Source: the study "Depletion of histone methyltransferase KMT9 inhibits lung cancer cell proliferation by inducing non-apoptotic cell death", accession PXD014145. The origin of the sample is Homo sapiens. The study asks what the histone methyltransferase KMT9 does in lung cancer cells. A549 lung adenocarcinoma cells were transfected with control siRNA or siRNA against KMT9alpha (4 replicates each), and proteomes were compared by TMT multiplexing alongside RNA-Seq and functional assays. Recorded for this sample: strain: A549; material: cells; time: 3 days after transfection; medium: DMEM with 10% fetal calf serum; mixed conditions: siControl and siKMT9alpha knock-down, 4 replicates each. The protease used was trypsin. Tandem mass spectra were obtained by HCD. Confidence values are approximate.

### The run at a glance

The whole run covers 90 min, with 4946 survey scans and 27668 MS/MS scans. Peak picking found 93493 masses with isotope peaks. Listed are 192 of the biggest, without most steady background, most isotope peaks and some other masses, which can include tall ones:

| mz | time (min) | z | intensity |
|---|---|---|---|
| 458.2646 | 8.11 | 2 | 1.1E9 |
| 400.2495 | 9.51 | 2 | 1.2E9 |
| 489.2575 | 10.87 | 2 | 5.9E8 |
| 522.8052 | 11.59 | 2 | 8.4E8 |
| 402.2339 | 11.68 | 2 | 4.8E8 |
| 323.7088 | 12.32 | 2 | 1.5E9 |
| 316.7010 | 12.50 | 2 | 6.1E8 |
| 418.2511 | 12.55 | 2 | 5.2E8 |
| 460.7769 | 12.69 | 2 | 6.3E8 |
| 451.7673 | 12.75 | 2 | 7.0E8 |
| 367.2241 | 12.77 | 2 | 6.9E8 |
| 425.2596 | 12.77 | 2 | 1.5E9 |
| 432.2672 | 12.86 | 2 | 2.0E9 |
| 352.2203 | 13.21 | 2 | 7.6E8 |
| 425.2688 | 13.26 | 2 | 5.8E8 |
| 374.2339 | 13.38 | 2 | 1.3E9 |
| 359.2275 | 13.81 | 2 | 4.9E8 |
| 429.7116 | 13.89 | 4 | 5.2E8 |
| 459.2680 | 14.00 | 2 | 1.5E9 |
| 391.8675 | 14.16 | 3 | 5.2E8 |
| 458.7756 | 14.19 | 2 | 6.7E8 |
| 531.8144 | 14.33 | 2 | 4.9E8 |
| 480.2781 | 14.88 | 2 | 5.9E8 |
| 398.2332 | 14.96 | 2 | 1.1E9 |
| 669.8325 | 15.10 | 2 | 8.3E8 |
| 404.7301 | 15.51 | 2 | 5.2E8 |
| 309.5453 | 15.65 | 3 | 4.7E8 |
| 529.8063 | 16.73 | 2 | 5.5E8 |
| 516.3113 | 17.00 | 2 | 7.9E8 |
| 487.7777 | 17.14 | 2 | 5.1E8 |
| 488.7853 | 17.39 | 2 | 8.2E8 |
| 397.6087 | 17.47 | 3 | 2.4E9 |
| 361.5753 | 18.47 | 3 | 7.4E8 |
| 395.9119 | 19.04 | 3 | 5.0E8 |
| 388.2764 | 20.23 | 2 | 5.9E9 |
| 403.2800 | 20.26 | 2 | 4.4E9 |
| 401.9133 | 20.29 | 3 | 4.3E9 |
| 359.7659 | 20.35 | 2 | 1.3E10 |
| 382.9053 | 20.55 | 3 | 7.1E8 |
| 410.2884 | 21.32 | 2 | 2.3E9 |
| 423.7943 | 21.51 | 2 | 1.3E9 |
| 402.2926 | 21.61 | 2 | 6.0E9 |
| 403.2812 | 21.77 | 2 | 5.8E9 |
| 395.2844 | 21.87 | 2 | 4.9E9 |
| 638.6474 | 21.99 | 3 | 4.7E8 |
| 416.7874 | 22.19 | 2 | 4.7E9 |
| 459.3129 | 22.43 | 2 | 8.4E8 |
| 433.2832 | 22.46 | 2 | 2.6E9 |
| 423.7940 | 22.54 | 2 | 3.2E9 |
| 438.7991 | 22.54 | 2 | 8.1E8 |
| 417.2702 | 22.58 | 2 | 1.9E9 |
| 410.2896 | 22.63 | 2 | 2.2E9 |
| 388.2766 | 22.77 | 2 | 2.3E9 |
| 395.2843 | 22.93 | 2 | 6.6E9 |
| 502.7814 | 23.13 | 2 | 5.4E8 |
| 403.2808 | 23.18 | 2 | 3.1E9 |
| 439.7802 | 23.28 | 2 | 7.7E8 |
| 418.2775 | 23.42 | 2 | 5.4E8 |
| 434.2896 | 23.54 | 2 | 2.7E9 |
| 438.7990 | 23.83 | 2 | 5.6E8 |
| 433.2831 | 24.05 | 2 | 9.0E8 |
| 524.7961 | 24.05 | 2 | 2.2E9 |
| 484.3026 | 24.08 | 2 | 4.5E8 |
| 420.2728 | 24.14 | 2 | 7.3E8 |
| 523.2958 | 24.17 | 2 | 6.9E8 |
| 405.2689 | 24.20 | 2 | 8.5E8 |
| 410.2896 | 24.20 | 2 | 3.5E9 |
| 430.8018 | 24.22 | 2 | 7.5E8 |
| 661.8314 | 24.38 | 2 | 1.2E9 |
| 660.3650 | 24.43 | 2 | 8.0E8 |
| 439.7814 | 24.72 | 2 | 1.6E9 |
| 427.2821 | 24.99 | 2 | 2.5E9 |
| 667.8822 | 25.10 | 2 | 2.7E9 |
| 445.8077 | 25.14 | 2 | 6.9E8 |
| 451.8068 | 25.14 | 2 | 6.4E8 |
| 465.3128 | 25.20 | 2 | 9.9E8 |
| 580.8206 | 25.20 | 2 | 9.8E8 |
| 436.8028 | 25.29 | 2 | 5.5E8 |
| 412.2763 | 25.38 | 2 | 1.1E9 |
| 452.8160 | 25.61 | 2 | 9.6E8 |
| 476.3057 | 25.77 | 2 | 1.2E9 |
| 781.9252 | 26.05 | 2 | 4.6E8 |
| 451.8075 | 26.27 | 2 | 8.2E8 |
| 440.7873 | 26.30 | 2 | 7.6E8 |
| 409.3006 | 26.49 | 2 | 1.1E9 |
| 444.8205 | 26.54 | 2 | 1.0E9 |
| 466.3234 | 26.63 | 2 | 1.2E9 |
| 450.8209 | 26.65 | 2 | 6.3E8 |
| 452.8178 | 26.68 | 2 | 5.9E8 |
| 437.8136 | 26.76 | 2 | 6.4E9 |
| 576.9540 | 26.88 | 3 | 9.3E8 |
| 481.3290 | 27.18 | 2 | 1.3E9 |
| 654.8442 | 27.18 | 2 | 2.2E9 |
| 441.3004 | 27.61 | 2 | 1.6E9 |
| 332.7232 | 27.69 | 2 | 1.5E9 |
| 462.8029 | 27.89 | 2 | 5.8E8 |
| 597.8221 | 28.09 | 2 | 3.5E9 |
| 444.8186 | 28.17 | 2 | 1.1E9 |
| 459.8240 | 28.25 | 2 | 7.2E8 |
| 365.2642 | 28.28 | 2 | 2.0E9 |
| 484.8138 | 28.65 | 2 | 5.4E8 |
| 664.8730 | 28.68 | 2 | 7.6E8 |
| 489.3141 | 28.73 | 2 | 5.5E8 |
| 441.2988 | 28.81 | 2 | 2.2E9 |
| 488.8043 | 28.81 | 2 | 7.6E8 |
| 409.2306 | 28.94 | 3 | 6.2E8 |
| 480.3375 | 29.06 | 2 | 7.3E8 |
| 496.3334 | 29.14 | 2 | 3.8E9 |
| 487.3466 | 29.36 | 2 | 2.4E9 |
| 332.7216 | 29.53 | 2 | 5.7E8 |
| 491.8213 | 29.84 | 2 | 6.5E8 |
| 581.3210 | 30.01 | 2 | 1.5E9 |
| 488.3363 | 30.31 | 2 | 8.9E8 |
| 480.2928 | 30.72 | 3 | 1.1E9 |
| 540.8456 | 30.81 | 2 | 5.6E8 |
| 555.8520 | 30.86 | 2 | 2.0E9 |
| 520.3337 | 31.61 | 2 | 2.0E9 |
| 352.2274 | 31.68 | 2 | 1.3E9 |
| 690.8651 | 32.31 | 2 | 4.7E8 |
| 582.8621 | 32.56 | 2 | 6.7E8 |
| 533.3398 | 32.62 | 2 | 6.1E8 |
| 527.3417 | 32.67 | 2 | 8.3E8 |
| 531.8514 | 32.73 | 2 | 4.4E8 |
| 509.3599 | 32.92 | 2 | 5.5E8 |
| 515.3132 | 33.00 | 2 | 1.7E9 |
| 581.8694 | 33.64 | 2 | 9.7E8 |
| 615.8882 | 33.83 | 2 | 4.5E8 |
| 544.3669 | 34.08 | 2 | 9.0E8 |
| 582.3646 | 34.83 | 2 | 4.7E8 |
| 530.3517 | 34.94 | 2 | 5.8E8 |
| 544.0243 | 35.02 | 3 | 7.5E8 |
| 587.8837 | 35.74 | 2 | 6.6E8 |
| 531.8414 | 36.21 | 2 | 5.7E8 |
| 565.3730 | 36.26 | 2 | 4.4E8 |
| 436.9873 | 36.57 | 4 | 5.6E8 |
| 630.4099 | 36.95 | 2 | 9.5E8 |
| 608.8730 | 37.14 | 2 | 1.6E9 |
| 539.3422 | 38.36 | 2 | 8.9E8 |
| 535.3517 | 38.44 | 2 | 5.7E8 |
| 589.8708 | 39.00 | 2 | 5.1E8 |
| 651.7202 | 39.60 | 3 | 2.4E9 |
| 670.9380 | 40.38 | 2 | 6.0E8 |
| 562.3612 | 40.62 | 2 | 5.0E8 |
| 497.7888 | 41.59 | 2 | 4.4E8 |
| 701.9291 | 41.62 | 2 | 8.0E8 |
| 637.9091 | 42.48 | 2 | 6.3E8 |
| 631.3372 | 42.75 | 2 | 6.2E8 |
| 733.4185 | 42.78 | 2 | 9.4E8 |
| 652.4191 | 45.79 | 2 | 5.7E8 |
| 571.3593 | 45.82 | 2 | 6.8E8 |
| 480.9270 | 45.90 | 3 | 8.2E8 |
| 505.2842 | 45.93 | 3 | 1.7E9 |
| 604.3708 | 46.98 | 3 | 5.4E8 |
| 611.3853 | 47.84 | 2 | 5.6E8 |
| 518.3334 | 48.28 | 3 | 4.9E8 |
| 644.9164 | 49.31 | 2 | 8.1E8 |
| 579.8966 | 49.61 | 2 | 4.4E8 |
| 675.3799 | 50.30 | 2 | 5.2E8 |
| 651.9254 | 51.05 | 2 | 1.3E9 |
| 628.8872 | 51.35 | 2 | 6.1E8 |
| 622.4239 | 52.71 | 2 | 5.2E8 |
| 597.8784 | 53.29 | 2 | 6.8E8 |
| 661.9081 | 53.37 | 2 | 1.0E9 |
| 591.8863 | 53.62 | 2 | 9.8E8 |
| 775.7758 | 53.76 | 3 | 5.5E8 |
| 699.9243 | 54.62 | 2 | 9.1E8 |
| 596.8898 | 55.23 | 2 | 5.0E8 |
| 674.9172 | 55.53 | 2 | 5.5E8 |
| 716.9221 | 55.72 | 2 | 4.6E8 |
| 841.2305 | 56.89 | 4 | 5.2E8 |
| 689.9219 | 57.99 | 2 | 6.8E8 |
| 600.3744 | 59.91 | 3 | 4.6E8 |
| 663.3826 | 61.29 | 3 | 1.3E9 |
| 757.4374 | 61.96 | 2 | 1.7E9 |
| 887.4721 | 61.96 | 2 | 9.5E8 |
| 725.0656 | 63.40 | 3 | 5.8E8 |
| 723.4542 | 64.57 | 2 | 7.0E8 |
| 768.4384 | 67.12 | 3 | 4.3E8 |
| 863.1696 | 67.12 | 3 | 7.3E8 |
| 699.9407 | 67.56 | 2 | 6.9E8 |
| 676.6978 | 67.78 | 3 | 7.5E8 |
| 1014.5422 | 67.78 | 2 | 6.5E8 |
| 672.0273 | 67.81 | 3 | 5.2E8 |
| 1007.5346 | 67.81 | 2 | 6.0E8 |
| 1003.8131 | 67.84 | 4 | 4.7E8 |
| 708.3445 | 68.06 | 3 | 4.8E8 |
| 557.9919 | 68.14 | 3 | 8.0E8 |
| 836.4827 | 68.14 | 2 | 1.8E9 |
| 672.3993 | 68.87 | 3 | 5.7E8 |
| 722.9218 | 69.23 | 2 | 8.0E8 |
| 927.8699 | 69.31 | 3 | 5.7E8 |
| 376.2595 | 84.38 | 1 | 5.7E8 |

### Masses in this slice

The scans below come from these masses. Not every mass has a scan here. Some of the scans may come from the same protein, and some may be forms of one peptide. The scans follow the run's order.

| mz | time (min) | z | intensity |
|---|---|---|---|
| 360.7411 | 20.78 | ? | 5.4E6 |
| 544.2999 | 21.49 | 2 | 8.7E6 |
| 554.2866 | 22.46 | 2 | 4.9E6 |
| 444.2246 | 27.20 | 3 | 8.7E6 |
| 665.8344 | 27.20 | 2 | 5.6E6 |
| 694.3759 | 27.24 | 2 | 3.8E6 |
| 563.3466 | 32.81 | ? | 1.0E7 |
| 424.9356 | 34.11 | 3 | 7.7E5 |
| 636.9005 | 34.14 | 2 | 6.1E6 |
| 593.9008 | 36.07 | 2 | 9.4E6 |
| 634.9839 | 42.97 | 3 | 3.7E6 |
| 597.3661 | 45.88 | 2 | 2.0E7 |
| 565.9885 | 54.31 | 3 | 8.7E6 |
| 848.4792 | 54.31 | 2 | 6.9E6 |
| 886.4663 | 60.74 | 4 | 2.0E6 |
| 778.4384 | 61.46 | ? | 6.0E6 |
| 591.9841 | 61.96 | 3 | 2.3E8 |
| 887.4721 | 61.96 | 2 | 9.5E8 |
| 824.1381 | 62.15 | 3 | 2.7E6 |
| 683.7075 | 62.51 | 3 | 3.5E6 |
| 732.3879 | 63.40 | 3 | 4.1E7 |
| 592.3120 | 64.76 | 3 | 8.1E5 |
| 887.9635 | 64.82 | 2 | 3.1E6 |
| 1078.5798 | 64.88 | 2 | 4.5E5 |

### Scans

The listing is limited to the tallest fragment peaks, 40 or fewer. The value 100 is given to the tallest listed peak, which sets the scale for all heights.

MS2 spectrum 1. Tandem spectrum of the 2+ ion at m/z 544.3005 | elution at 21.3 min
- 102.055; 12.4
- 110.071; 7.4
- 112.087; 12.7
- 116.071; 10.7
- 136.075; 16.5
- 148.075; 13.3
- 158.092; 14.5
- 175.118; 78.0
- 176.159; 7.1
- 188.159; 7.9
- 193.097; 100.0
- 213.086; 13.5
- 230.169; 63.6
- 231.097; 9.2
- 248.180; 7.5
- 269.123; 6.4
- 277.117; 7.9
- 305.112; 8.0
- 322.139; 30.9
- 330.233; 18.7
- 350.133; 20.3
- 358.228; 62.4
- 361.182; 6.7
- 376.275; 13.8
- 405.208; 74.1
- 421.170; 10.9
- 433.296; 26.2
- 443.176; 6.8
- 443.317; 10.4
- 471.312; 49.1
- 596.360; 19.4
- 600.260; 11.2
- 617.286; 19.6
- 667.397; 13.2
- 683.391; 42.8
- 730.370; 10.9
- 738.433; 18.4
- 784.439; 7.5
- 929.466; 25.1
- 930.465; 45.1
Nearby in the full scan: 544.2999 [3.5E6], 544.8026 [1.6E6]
Fragment ions:
- y1, 175.118
- y3, 405.208
- y5, 617.286
- y6, 730.370
- b1, 358.228
- b2, 471.312
- b4, 683.391
- b5, 784.439
- y1-NH3, 158.092
- y5-NH3, 600.260
- a1, 330.233
- a2, 443.317
- internal PD, 213.086
- internal TE, 231.097
- internal PDTE, 443.176
- imm(E), 102.055
- imm(R-NH3), 112.087
- intact tag, 230.169
Top candidate: [TMT6plex]-QLPDTER
ID confidence: 99%

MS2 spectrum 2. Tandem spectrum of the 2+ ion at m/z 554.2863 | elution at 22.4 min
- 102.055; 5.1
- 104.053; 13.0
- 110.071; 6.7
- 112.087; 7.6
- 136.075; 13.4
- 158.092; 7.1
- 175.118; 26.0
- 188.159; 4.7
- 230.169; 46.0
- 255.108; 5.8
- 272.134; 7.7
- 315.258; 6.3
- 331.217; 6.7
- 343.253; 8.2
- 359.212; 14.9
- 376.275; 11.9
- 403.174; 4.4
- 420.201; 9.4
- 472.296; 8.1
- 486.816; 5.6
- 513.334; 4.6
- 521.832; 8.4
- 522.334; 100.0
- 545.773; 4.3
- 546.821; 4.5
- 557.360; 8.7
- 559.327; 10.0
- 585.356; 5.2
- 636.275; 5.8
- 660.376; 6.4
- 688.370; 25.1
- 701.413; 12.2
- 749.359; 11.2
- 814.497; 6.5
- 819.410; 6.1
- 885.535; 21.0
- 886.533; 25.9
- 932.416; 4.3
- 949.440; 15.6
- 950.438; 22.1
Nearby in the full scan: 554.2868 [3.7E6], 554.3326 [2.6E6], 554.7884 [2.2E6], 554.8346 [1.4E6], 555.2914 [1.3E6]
Fragment ions:
- y1, 175.118
- y3, 420.201
- y5, 636.275
- y6, 749.359
- b1, 359.212
- b2, 472.296
- b3, 559.327
- b4, 688.370
- b5, 819.410
- y1-NH3, 158.092
- y2-NH3, 272.134
- y3-NH3, 403.174
- a1, 331.217
- a4, 660.376
- precursor-NH3²⁺, 545.773
- imm(E), 102.055
- imm(M), 104.053
- imm(R-NH3), 112.087
- intact tag, 230.169
Top candidate: [TMT6plex]-EISEMNR
ID confidence: 99%

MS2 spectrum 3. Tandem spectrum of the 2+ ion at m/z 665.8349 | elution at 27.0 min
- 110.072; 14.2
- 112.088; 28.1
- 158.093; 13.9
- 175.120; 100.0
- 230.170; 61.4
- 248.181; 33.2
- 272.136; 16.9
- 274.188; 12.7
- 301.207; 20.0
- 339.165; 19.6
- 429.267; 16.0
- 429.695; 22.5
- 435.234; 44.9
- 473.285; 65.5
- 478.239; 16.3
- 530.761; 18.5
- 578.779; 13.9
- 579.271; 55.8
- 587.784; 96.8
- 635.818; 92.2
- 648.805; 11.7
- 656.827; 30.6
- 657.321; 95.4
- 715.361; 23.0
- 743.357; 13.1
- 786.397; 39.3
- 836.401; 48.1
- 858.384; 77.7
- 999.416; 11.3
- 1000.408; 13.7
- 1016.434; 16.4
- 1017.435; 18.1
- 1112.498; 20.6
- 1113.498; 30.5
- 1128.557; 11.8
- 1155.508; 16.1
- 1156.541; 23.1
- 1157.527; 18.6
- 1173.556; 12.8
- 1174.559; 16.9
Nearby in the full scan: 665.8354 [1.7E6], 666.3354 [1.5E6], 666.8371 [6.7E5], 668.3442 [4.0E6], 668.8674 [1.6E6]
Fragment ions:
- y1, 175.120
- y4, 473.285
- b1, 301.207
- b2, 429.267
- b4, 743.357
- b5, 858.384
- b8, 1156.541
- y1-NH3, 158.093
- y2-NH3, 272.136
- a4, 715.361
- a8, 1128.557
- precursor-H2O²⁺, 656.827
- precursor-NH3²⁺, 657.321
- imm(R-NH3), 112.088
- intact tag, 230.170
Top candidate: [TMT6plex]-AQYEDIANR, carrying a sodium ion in place of a proton (+21.982 Da) at an undetermined site
ID confidence: 90%

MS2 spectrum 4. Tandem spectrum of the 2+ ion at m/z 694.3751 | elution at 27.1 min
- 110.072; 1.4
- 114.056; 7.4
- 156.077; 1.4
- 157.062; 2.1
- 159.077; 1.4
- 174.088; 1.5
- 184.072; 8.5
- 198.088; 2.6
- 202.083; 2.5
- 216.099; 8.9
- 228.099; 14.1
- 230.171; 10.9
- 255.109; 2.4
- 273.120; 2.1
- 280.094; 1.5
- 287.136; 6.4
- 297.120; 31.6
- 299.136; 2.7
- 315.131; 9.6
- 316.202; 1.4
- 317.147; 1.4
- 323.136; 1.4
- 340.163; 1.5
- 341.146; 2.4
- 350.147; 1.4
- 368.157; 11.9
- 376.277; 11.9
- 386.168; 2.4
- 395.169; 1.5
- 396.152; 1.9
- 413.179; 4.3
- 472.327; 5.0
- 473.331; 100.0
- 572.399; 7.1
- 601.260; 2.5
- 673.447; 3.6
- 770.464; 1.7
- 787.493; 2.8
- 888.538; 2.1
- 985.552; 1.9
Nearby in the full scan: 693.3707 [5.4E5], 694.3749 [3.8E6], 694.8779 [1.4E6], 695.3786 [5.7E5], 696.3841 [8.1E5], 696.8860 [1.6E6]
Fragment ions:
- y1, 376.277
- y2, 473.331
- y3, 572.399
- y4, 673.447
- y5, 787.493
- y6, 888.538
- b1, 114.056
- b2, 228.099
- b3, 315.131
- b4, 386.168
- b6, 601.260
- y5-NH3, 770.464
- y7-NH3, 985.552
- b3-H2O, 297.120
- b4-H2O, 368.157
- a3, 287.136
- internal SA, 159.077
- internal NS-CO, 174.088
- internal NS-H2O, 184.072
- internal NT-H2O, 198.088
- internal NS, 202.083
- internal NT, 216.099
- internal NSA-H2O, 255.109
- internal NSA, 273.120
- internal TNT-H2O, 299.136
- internal TNT, 317.147
- intact tag, 230.171
Top candidate: [Acetyl]-ANSANTNTVPK[TMT6plex]
ID confidence: 99%

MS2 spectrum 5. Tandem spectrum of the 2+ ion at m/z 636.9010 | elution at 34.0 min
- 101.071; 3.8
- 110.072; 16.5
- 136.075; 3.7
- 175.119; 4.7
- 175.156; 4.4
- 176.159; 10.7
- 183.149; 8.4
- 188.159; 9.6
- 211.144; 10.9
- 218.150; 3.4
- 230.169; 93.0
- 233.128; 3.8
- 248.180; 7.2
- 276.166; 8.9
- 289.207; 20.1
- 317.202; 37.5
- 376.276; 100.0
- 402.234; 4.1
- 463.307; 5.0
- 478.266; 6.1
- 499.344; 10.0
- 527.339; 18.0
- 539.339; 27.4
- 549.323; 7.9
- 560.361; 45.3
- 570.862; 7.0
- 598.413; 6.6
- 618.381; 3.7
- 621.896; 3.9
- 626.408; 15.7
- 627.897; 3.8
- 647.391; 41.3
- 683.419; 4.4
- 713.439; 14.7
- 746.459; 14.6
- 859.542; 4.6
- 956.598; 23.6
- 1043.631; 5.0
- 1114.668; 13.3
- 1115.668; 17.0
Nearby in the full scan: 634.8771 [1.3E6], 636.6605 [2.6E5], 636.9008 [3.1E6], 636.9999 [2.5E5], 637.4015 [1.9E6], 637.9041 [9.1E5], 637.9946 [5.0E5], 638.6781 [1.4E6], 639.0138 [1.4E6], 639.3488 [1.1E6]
Fragment ions:
- y1, 376.276
- y2, 463.307
- y3, 560.361
- y4, 647.391
- y5, 746.459
- y6, 859.542
- y7, 956.598
- b1, 317.202
- b3, 527.339
- b4, 626.408
- b5, 713.439
- a1, 289.207
- a3, 499.344
- a4, 598.413
- precursor-H2O²⁺, 627.897
- internal PL-CO, 183.149
- internal PL, 211.144
- intact tag, 230.169
Top candidate: [TMT6plex]-SPLVSPSK[TMT6plex]
ID confidence: 99%

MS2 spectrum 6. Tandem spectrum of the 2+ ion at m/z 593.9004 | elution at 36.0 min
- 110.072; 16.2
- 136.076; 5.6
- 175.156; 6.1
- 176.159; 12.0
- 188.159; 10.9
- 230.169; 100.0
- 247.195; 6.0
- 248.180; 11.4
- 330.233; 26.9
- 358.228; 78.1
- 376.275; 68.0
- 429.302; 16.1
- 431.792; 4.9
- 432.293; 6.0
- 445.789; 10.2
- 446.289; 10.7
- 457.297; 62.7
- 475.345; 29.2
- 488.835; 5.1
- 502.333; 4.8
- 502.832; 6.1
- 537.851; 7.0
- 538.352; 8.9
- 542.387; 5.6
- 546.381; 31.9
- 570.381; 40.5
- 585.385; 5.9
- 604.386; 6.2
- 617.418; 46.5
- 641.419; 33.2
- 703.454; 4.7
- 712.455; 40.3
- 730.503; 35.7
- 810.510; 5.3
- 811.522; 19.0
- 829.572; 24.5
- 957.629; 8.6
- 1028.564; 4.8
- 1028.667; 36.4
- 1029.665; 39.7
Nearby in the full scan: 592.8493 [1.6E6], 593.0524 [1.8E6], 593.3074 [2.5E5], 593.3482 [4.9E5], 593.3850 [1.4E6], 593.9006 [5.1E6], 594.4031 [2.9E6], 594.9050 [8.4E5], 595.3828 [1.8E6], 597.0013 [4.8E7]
Fragment ions:
- y1, 376.275
- y2, 475.345
- y3, 546.381
- y4, 617.418
- y5, 730.503
- y6, 829.572
- b1, 358.228
- b2, 457.297
- b3, 570.381
- b4, 641.419
- b5, 712.455
- b6, 811.522
- a1, 330.233
- a2, 429.302
- a3, 542.387
- precursor-NH3²⁺, 585.385
- intact tag, 230.169
Top candidate: [TMT6plex]-QVIAAVK[TMT6plex]
ID confidence: 99%

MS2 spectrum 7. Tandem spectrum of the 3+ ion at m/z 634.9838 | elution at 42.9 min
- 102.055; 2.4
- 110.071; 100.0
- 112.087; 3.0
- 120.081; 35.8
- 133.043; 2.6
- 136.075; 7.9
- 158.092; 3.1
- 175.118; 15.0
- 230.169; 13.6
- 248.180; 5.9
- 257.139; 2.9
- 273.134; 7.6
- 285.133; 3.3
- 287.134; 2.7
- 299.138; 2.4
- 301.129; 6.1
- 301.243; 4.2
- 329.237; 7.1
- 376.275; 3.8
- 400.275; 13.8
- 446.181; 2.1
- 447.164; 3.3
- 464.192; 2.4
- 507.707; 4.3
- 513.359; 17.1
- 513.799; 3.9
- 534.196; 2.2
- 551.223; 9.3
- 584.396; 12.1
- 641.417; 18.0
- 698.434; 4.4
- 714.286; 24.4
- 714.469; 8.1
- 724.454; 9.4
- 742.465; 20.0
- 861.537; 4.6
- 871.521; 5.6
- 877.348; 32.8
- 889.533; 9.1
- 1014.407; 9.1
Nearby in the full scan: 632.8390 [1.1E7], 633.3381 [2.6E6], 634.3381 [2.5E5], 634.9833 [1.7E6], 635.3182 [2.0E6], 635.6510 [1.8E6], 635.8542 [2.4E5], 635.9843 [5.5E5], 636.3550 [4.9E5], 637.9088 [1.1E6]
Fragment ions:
- y1, 175.118
- y3, 464.192
- y4, 551.223
- y5, 714.286
- y6, 877.348
- y7, 1014.407
- y7²⁺, 507.707
- b1, 329.237
- b2, 400.275
- b3, 513.359
- b4, 584.396
- b5, 641.417
- b6, 742.465
- b7, 889.533
- b8²⁺, 513.799
- y1-NH3, 158.092
- y2-NH3, 287.134
- y3-H2O, 446.181
- y3-NH3, 447.164
- y4-NH3, 534.196
- b6-H2O, 724.454
- b7-H2O, 871.521
- a1, 301.243
- a6, 714.469
- a7, 861.537
- internal FH-CO, 257.139
- internal HY-CO, 273.134
- internal FH, 285.133
- internal HY, 301.129
- imm(E), 102.055
- imm(H), 110.071
- imm(R-NH3), 112.087
- imm(F), 120.081
- imm(C(cam)), 133.043
- imm(Y), 136.075
- intact tag, 230.169
Top candidate: [TMT6plex]-VALAGTFHYYSC[Carbamidomethyl]ER
ID confidence: 99%

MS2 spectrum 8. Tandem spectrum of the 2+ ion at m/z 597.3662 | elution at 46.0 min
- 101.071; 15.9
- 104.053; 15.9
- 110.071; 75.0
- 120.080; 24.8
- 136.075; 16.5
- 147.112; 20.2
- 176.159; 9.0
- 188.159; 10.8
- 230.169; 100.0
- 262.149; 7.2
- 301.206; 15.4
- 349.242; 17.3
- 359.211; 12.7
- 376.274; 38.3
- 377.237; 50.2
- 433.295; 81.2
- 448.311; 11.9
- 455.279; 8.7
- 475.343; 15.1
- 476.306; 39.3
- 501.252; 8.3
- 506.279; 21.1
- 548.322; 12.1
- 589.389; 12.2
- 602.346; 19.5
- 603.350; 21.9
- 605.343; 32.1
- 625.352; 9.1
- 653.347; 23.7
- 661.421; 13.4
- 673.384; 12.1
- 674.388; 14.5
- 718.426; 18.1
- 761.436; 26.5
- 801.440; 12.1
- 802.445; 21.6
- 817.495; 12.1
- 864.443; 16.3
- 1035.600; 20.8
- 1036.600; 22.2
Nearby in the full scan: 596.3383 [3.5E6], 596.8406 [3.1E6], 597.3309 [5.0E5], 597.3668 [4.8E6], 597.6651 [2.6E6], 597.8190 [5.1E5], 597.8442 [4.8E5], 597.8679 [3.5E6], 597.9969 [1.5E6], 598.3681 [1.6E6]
Fragment ions:
- y1, 376.274
- y2, 433.295
- y3, 548.322
- y4, 605.343
- y5, 718.426
- y6, 817.495
- b1, 377.237
- b2, 476.306
- b3, 589.389
- b5, 761.436
- a1, 349.242
- a2, 448.311
- imm(F), 120.080
- intact tag, 230.169
Top candidate: [TMT6plex]-FVIGN[Deamidated]GK[TMT6plex]
ID confidence: 99%

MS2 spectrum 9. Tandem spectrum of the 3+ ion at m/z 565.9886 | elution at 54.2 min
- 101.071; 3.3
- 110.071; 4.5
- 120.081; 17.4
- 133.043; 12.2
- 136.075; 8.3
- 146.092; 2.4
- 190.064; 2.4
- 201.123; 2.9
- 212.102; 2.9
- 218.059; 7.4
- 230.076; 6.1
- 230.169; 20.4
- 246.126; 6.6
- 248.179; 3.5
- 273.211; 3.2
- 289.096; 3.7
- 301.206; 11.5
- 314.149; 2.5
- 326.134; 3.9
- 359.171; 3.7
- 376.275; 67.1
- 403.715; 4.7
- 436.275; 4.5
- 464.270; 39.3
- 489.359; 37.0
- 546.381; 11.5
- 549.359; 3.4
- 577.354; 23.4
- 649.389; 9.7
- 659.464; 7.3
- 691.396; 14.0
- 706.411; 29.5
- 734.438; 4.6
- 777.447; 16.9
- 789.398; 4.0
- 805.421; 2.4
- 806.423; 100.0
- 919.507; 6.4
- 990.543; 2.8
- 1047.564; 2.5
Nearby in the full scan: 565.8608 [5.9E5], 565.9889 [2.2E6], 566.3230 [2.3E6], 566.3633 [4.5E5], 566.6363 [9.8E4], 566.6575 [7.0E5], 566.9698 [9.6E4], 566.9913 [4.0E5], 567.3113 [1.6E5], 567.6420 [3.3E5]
Fragment ions:
- y1, 376.275
- y2, 489.359
- y3, 649.389
- y4, 706.411
- y5, 777.447
- b1, 301.206
- b2, 464.270
- b3, 577.354
- b4, 691.396
- b5, 806.423
- b6, 919.507
- b7, 990.543
- b8, 1047.564
- b5-NH3, 789.398
- a1, 273.211
- a2, 436.275
- a3, 549.359
- internal GC[Carbamidomethyl]-CO, 190.064
- internal GC[Carbamidomethyl], 218.059
- internal ND, 230.076
- internal AGC[Carbamidomethyl], 289.096
- imm(C(cam)), 133.043
- imm(Y), 136.075
- intact tag, 230.169
Top candidate: [TMT6plex]-AYLNDLAGC[Carbamidomethyl]IK[TMT6plex]
ID confidence: 99%

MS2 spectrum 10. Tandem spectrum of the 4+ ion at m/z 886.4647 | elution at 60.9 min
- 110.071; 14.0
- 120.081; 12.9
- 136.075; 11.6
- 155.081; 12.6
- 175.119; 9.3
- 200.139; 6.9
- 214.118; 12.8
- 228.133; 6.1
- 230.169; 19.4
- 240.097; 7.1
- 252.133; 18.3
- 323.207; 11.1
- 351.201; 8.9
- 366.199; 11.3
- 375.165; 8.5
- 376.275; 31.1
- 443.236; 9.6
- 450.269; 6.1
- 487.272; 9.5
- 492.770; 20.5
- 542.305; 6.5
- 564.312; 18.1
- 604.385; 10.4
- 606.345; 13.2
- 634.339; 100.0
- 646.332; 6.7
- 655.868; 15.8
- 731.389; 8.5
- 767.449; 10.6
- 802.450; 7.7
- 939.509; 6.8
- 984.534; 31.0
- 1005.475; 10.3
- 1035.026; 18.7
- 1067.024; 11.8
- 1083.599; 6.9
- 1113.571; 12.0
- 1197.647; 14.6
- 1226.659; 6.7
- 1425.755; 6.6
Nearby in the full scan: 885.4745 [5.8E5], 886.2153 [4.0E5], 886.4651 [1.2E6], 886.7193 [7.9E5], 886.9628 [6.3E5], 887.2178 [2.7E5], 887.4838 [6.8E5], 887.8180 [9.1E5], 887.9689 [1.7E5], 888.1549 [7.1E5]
Fragment ions:
- y1, 376.275
- y3, 604.385
- y19²⁺, 1067.024
- b3, 487.272
- b4, 634.339
- b5, 731.389
- b8, 984.534
- b9, 1083.599
- b10, 1197.647
- y4-H2O²⁺, 351.201
- y5-CH4SO, 802.450
- y6-CH4SO, 939.509
- y8-CH4SO, 1113.571
- y9-CH4SO, 1226.659
- y12-CH4SO, 1425.755
- y19-CH4SO²⁺, 1035.026
- a4, 606.345
- internal PG, 155.081
- internal NI-CO, 200.139
- internal VN, 214.118
- internal NI, 228.133
- internal PPG, 252.133
- internal PGYG, 375.165
- internal PPGVV, 450.269
- internal PPGVVN, 564.312
- imm(H), 110.071
- imm(F), 120.081
- imm(Y), 136.075
- intact tag, 230.169
Top candidate: [TMT6plex]-EAGFPPGVVNIVPGYGPTAGAAISSHM[Oxidation]DIDK[TMT6plex] via the M+1 peak
ID confidence: 65%
Competing matches: [TMT6plex]-EAGFPPGVVNIVP[Oxidation]GYGPTAGAAISSHMDIDK[TMT6plex] via the M+1 peak, probability 20%
Positional isomers that this scan does not fully resolve.

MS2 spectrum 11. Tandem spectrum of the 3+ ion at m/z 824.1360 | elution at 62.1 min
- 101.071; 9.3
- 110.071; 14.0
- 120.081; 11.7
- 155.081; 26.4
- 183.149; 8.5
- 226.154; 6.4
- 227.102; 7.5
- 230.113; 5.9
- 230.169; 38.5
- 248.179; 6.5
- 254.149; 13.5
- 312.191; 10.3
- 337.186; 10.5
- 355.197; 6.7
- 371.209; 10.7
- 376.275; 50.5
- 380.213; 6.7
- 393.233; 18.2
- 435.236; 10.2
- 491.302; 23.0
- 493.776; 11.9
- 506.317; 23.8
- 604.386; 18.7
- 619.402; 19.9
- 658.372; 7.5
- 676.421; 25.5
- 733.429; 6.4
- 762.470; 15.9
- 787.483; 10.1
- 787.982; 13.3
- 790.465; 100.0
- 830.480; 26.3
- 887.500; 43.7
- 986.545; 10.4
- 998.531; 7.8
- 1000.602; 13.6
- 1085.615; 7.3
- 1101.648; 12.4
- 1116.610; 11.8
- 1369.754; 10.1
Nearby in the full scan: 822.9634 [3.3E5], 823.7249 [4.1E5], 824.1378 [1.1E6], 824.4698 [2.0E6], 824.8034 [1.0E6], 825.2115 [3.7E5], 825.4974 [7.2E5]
Fragment ions:
- y1, 376.275
- y2, 491.302
- y3, 604.386
- y4, 733.429
- y5, 830.480
- y6, 887.500
- y8, 1116.610
- y11, 1369.754
- b1, 393.233
- b2, 506.317
- b3, 619.402
- b4, 676.421
- b5, 790.465
- b7, 1000.602
- b8, 1101.648
- y7-NH3, 998.531
- a5, 762.470
- internal PG, 155.081
- internal PQ[Deamidated], 227.102
- internal TQ, 230.113
- internal PGV, 254.149
- internal PLT, 312.191
- internal TPGV, 355.197
- imm(Q), 101.071
- intact tag, 230.169
Top candidate: [TMT6plex]-YILGNPLTPGVTQGPQ[Deamidated]IDK[TMT6plex]
ID confidence: 99%

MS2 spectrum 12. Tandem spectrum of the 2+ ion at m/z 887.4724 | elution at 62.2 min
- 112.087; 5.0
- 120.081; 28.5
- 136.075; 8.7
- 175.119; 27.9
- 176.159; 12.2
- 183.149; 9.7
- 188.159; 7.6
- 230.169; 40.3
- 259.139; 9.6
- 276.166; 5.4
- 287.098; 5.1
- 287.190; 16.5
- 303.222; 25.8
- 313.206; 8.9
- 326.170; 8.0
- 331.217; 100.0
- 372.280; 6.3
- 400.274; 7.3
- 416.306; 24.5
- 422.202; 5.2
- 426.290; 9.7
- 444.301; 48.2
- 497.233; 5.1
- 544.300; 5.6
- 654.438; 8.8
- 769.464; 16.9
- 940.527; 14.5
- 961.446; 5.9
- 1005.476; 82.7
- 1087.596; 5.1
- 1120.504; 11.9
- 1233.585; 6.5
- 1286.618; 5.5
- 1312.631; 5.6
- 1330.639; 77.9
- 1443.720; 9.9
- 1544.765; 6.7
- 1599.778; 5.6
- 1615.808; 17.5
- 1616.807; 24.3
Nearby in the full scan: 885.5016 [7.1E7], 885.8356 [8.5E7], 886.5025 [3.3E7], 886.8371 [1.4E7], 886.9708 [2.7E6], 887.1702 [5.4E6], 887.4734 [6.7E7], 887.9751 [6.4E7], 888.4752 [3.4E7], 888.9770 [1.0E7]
Fragment ions:
- y1, 175.119
- y2, 276.166
- y8, 1005.476
- y9, 1120.504
- y10, 1233.585
- y11, 1330.639
- y12, 1443.720
- b1, 331.217
- b2, 444.301
- b4, 654.438
- b5, 769.464
- b7, 940.527
- b8, 1087.596
- y2-NH3, 259.139
- y3-NH3, 422.202
- y11-H2O, 1312.631
- b2-H2O, 426.290
- a1, 303.222
- a2, 416.306
- internal DGN, 287.098
- internal PID, 326.170
- internal PIDGN, 497.233
- imm(R-NH3), 112.087
- imm(F), 120.081
- imm(Y), 136.075
- intact tag, 230.169
Top candidate: [TMT6plex]-TIPIDGNFFTYTR
ID confidence: 99%

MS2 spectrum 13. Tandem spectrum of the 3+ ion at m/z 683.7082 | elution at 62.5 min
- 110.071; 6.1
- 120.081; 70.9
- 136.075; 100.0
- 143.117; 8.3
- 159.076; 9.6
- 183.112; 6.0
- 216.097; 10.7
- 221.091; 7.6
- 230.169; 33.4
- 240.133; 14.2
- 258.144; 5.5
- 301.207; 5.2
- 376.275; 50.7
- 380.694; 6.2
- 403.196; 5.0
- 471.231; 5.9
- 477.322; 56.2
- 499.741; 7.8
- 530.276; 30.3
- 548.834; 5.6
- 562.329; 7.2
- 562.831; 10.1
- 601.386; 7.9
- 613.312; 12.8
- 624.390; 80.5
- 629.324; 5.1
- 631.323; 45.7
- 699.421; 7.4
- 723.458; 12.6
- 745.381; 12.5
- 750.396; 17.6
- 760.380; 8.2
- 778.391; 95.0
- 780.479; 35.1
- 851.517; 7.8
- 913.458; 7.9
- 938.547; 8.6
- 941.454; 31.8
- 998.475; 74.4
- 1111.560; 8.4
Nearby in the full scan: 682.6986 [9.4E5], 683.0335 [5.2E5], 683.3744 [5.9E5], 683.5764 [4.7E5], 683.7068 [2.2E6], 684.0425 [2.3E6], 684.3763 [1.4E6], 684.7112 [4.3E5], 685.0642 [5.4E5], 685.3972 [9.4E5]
Fragment ions:
- y1, 376.275
- y2, 477.322
- y3, 624.390
- y4, 723.458
- y5, 780.479
- y6, 851.517
- y7, 938.547
- b1, 301.207
- b3, 530.276
- b4, 631.323
- b5, 778.391
- b6, 941.454
- b7, 998.475
- b8, 1111.560
- b4-H2O, 613.312
- b5-H2O, 760.380
- a5, 750.396
- a6, 913.458
- internal SA, 159.076
- internal NT, 216.097
- internal YG, 221.091
- internal GLS-H2O, 240.133
- internal GLS, 258.144
- imm(F), 120.081
- imm(Y), 136.075
- intact tag, 230.169
Top candidate: [TMT6plex]-AN[Deamidated]NTFYGLSAGVFTK[TMT6plex]
ID confidence: 50%
Competing matches: [TMT6plex]-ANN[Deamidated]TFYGLSAGVFTK[TMT6plex], probability 50%
Positional isomers that this scan does not fully resolve.

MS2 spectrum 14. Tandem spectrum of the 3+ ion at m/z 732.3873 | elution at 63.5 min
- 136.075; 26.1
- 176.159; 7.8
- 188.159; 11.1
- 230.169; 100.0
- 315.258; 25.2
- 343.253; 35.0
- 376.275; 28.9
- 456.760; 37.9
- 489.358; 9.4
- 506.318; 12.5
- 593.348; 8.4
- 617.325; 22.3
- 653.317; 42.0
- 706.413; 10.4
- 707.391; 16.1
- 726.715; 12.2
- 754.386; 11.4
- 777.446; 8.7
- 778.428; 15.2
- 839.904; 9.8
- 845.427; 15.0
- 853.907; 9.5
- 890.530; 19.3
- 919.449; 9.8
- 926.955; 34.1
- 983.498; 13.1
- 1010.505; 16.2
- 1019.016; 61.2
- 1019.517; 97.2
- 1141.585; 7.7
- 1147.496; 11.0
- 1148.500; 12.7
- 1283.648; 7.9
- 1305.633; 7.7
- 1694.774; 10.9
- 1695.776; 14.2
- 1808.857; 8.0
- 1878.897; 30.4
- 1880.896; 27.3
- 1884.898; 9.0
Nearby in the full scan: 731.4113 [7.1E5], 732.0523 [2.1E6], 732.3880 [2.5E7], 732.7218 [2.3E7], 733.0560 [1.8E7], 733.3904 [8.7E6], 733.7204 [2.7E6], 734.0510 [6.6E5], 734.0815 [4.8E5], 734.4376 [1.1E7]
Relative to scan 9, the neutral mass is about 499.20 Da heavier. The peaks in common include scan 9's y1, y2, y4 and y5. Moved by the same mass: scan 9's b5 to 1305.633 (b9 here).
Fragment ions:
- y1, 376.275
- y2, 489.358
- y4, 706.413
- y5, 777.446
- y6, 890.530
- y8, 1141.585
- y13²⁺, 845.427
- y14²⁺, 926.955
- b1, 343.253
- b2, 506.318
- b3, 593.348
- b4, 707.391
- b5, 778.428
- b9, 1305.633
- y7-NH3, 1010.505
- a1, 315.258
- precursor-NH3³⁺, 726.715
- imm(Y), 136.075
- intact tag, 230.169
Top candidate: [TMT6plex]-LYSNAYLNDLAGC[Carbamidomethyl]IK[TMT6plex] with a sodium ion in place of a proton (+21.982 Da); the site is not settled
ID confidence: 90%

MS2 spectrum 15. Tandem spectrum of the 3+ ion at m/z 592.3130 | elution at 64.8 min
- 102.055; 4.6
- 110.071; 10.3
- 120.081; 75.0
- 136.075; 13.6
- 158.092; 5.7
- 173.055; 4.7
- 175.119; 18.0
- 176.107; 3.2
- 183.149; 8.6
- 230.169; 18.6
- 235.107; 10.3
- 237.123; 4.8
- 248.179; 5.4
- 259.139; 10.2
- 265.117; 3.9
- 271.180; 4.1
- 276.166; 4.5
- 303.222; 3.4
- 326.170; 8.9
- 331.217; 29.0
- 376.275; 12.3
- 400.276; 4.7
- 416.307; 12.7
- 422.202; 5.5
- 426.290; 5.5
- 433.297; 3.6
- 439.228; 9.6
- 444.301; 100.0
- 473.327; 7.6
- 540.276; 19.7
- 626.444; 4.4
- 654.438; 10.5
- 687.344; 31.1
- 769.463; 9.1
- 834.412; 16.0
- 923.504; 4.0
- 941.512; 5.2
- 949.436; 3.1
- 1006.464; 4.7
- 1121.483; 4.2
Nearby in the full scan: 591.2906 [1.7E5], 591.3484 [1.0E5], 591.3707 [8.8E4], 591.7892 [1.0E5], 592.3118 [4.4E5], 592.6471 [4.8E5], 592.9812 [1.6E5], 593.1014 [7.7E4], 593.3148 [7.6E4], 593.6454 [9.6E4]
Relative to scan 12, this peptide measures about 0.99 Da heavier. Shared peaks include scan 12's b1, b2, b4, b5, y1 and y2. Moved by the same mass: that scan's b7 to 941.512, y8 to 1006.464, y9 to 1121.483.
Fragment ions:
- y1, 175.119
- y2, 276.166
- y3, 439.228
- y4, 540.276
- y5, 687.344
- y6, 834.412
- y7, 949.436
- y8, 1006.464
- y9, 1121.483
- b1, 331.217
- b2, 444.301
- b4, 654.438
- b5, 769.463
- b7, 941.512
- y1-NH3, 158.092
- y2-NH3, 259.139
- y3-NH3, 422.202
- b2-H2O, 426.290
- b7-H2O, 923.504
- a1, 303.222
- a2, 416.307
- a4, 626.444
- internal DG, 173.055
- internal TY-CO, 237.123
- internal TY, 265.117
- internal PID, 326.170
- imm(F), 120.081
- imm(Y), 136.075
- intact tag, 230.169
Top candidate: [TMT6plex]-TIPIDGN[Deamidated]FFTYTR
ID confidence: 99%

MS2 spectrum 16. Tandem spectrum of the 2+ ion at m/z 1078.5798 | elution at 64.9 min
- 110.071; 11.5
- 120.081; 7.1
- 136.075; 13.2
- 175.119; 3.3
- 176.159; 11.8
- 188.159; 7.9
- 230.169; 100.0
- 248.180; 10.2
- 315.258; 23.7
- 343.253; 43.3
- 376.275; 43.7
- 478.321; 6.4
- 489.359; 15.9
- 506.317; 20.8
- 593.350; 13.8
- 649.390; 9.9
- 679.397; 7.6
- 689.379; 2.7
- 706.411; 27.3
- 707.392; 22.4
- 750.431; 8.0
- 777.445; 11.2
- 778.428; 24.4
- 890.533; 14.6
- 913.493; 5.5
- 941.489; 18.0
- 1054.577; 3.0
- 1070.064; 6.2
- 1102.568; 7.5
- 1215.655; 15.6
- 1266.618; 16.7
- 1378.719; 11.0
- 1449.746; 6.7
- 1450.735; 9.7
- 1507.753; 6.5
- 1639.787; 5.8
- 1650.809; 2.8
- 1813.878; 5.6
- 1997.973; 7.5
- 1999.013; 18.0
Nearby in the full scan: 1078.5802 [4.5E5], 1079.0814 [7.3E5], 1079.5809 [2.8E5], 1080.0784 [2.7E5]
Relative to scan 14, this peptide measures about 39.00 Da lighter. Shared peaks include scan 14's b3, b4, b5, y1, y2, y4, y5 and y6. Shifted by that mass: that scan's b9 to 1266.618, y8 to 1102.568.
Fragment ions:
- y1, 376.275
- y2, 489.359
- y3, 649.390
- y4, 706.411
- y5, 777.445
- y6, 890.533
- y8, 1102.568
- y9, 1215.655
- y10, 1378.719
- y11, 1449.746
- y14, 1813.878
- b1, 343.253
- b2, 506.317
- b3, 593.350
- b4, 707.392
- b5, 778.428
- b6, 941.489
- b7, 1054.577
- b9, 1266.618
- b11, 1450.735
- b12, 1507.753
- b4-H2O, 689.379
- a1, 315.258
- a2, 478.321
- a4, 679.397
- a5, 750.431
- a6, 913.493
- precursor-NH3²⁺, 1070.064
- imm(Y), 136.075
- intact tag, 230.169
Top candidate: [TMT6plex]-LYSNAYLN[Ammonia-loss]DLAGC[Carbamidomethyl]IK[TMT6plex]
ID confidence: 75%

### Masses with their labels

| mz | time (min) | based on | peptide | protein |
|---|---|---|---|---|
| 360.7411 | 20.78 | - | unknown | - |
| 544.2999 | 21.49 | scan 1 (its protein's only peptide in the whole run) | [TMT6plex]-QLPDTER | GRAMD1B (rests on one peptide) |
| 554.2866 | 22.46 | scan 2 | [TMT6plex]-EISEMNR | KRT8 (or a close relative) |
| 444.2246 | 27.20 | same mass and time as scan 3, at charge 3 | [TMT6plex]-AQYEDIANR plus a sodium ion in place of a proton (+21.982 Da), site not determined | KRT8 (or a close relative) |
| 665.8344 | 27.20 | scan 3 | [TMT6plex]-AQYEDIANR and a sodium ion in place of a proton (+21.982 Da), position not fixed by the fragments | KRT8 (or a close relative) |
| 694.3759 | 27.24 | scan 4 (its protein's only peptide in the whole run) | [Acetyl]-ANSANTNTVPK[TMT6plex] | GTF2A1 (rests on one peptide) |
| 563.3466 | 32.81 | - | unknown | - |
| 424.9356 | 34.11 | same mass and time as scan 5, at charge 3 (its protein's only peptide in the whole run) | [TMT6plex]-SPLVSPSK[TMT6plex] | ADD2 (rests on one peptide) |
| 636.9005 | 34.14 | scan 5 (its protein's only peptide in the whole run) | [TMT6plex]-SPLVSPSK[TMT6plex] | ADD2 (rests on one peptide) |
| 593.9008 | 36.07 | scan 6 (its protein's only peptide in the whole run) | [TMT6plex]-QVIAAVK[TMT6plex] | NR3C1 (rests on one peptide) |
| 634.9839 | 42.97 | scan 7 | [TMT6plex]-VALAGTFHYYSC[Carbamidomethyl]ER | NSDHL |
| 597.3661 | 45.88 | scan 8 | [TMT6plex]-FVIGN[Deamidated]GK[TMT6plex] | NSDHL |
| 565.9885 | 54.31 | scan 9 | [TMT6plex]-AYLNDLAGC[Carbamidomethyl]IK[TMT6plex] | ALDH1A1 |
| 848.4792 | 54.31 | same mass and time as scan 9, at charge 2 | [TMT6plex]-AYLNDLAGC[Carbamidomethyl]IK[TMT6plex] | ALDH1A1 |
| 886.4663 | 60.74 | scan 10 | [TMT6plex]-EAGFPPGVVNIVPGYGPTAGAAISSHM[Oxidation]DIDK[TMT6plex] via the M+1 peak (site uncertain) | ALDH1A1 |
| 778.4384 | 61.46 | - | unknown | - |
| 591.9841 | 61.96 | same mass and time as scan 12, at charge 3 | [TMT6plex]-TIPIDGNFFTYTR | ALDH1A1 |
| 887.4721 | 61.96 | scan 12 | [TMT6plex]-TIPIDGNFFTYTR | ALDH1A1 |
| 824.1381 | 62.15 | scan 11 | [TMT6plex]-YILGNPLTPGVTQGPQ[Deamidated]IDK[TMT6plex] | ALDH1A1 |
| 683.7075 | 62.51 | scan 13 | [TMT6plex]-AN[Deamidated]NTFYGLSAGVFTK[TMT6plex] (site uncertain) | ALDH1A1 |
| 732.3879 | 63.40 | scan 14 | [TMT6plex]-LYSNAYLNDLAGC[Carbamidomethyl]IK[TMT6plex] with a sodium ion in place of a proton (+21.982 Da) (unlocalised) | ALDH1A1 |
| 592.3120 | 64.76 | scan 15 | [TMT6plex]-TIPIDGN[Deamidated]FFTYTR | ALDH1A1 |
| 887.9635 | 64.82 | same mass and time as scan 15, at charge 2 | [TMT6plex]-TIPIDGN[Deamidated]FFTYTR | ALDH1A1 |
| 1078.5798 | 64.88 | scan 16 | [TMT6plex]-LYSNAYLN[Ammonia-loss]DLAGC[Carbamidomethyl]IK[TMT6plex] (uncertain) | ALDH1A1, if the peptide is right |

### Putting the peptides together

- Scans 2 and 3: 2 peptides of Keratin, type II cytoskeletal 8 (KRT8, P05787). These scans cover residues 265-273 and 306-312 of its 483 residues. Each could also come from a close relative.
- Scans 7 and 8: 2 peptides of Sterol-4-alpha-carboxylate 3-dehydrogenase, decarboxylating (NSDHL, Q15738). These scans cover residues 226-232 and 329-342 of its 373 residues.
- Scans 9, 10, 11, 12, 13, 14 and 15: 6 peptides of Aldehyde dehydrogenase 1A1 (ALDH1A1, P00352). These scans cover residues 114-128, 144-156, 211-241, 330-348 and 421-435 of its 501 residues. Scan 16 may belong here too.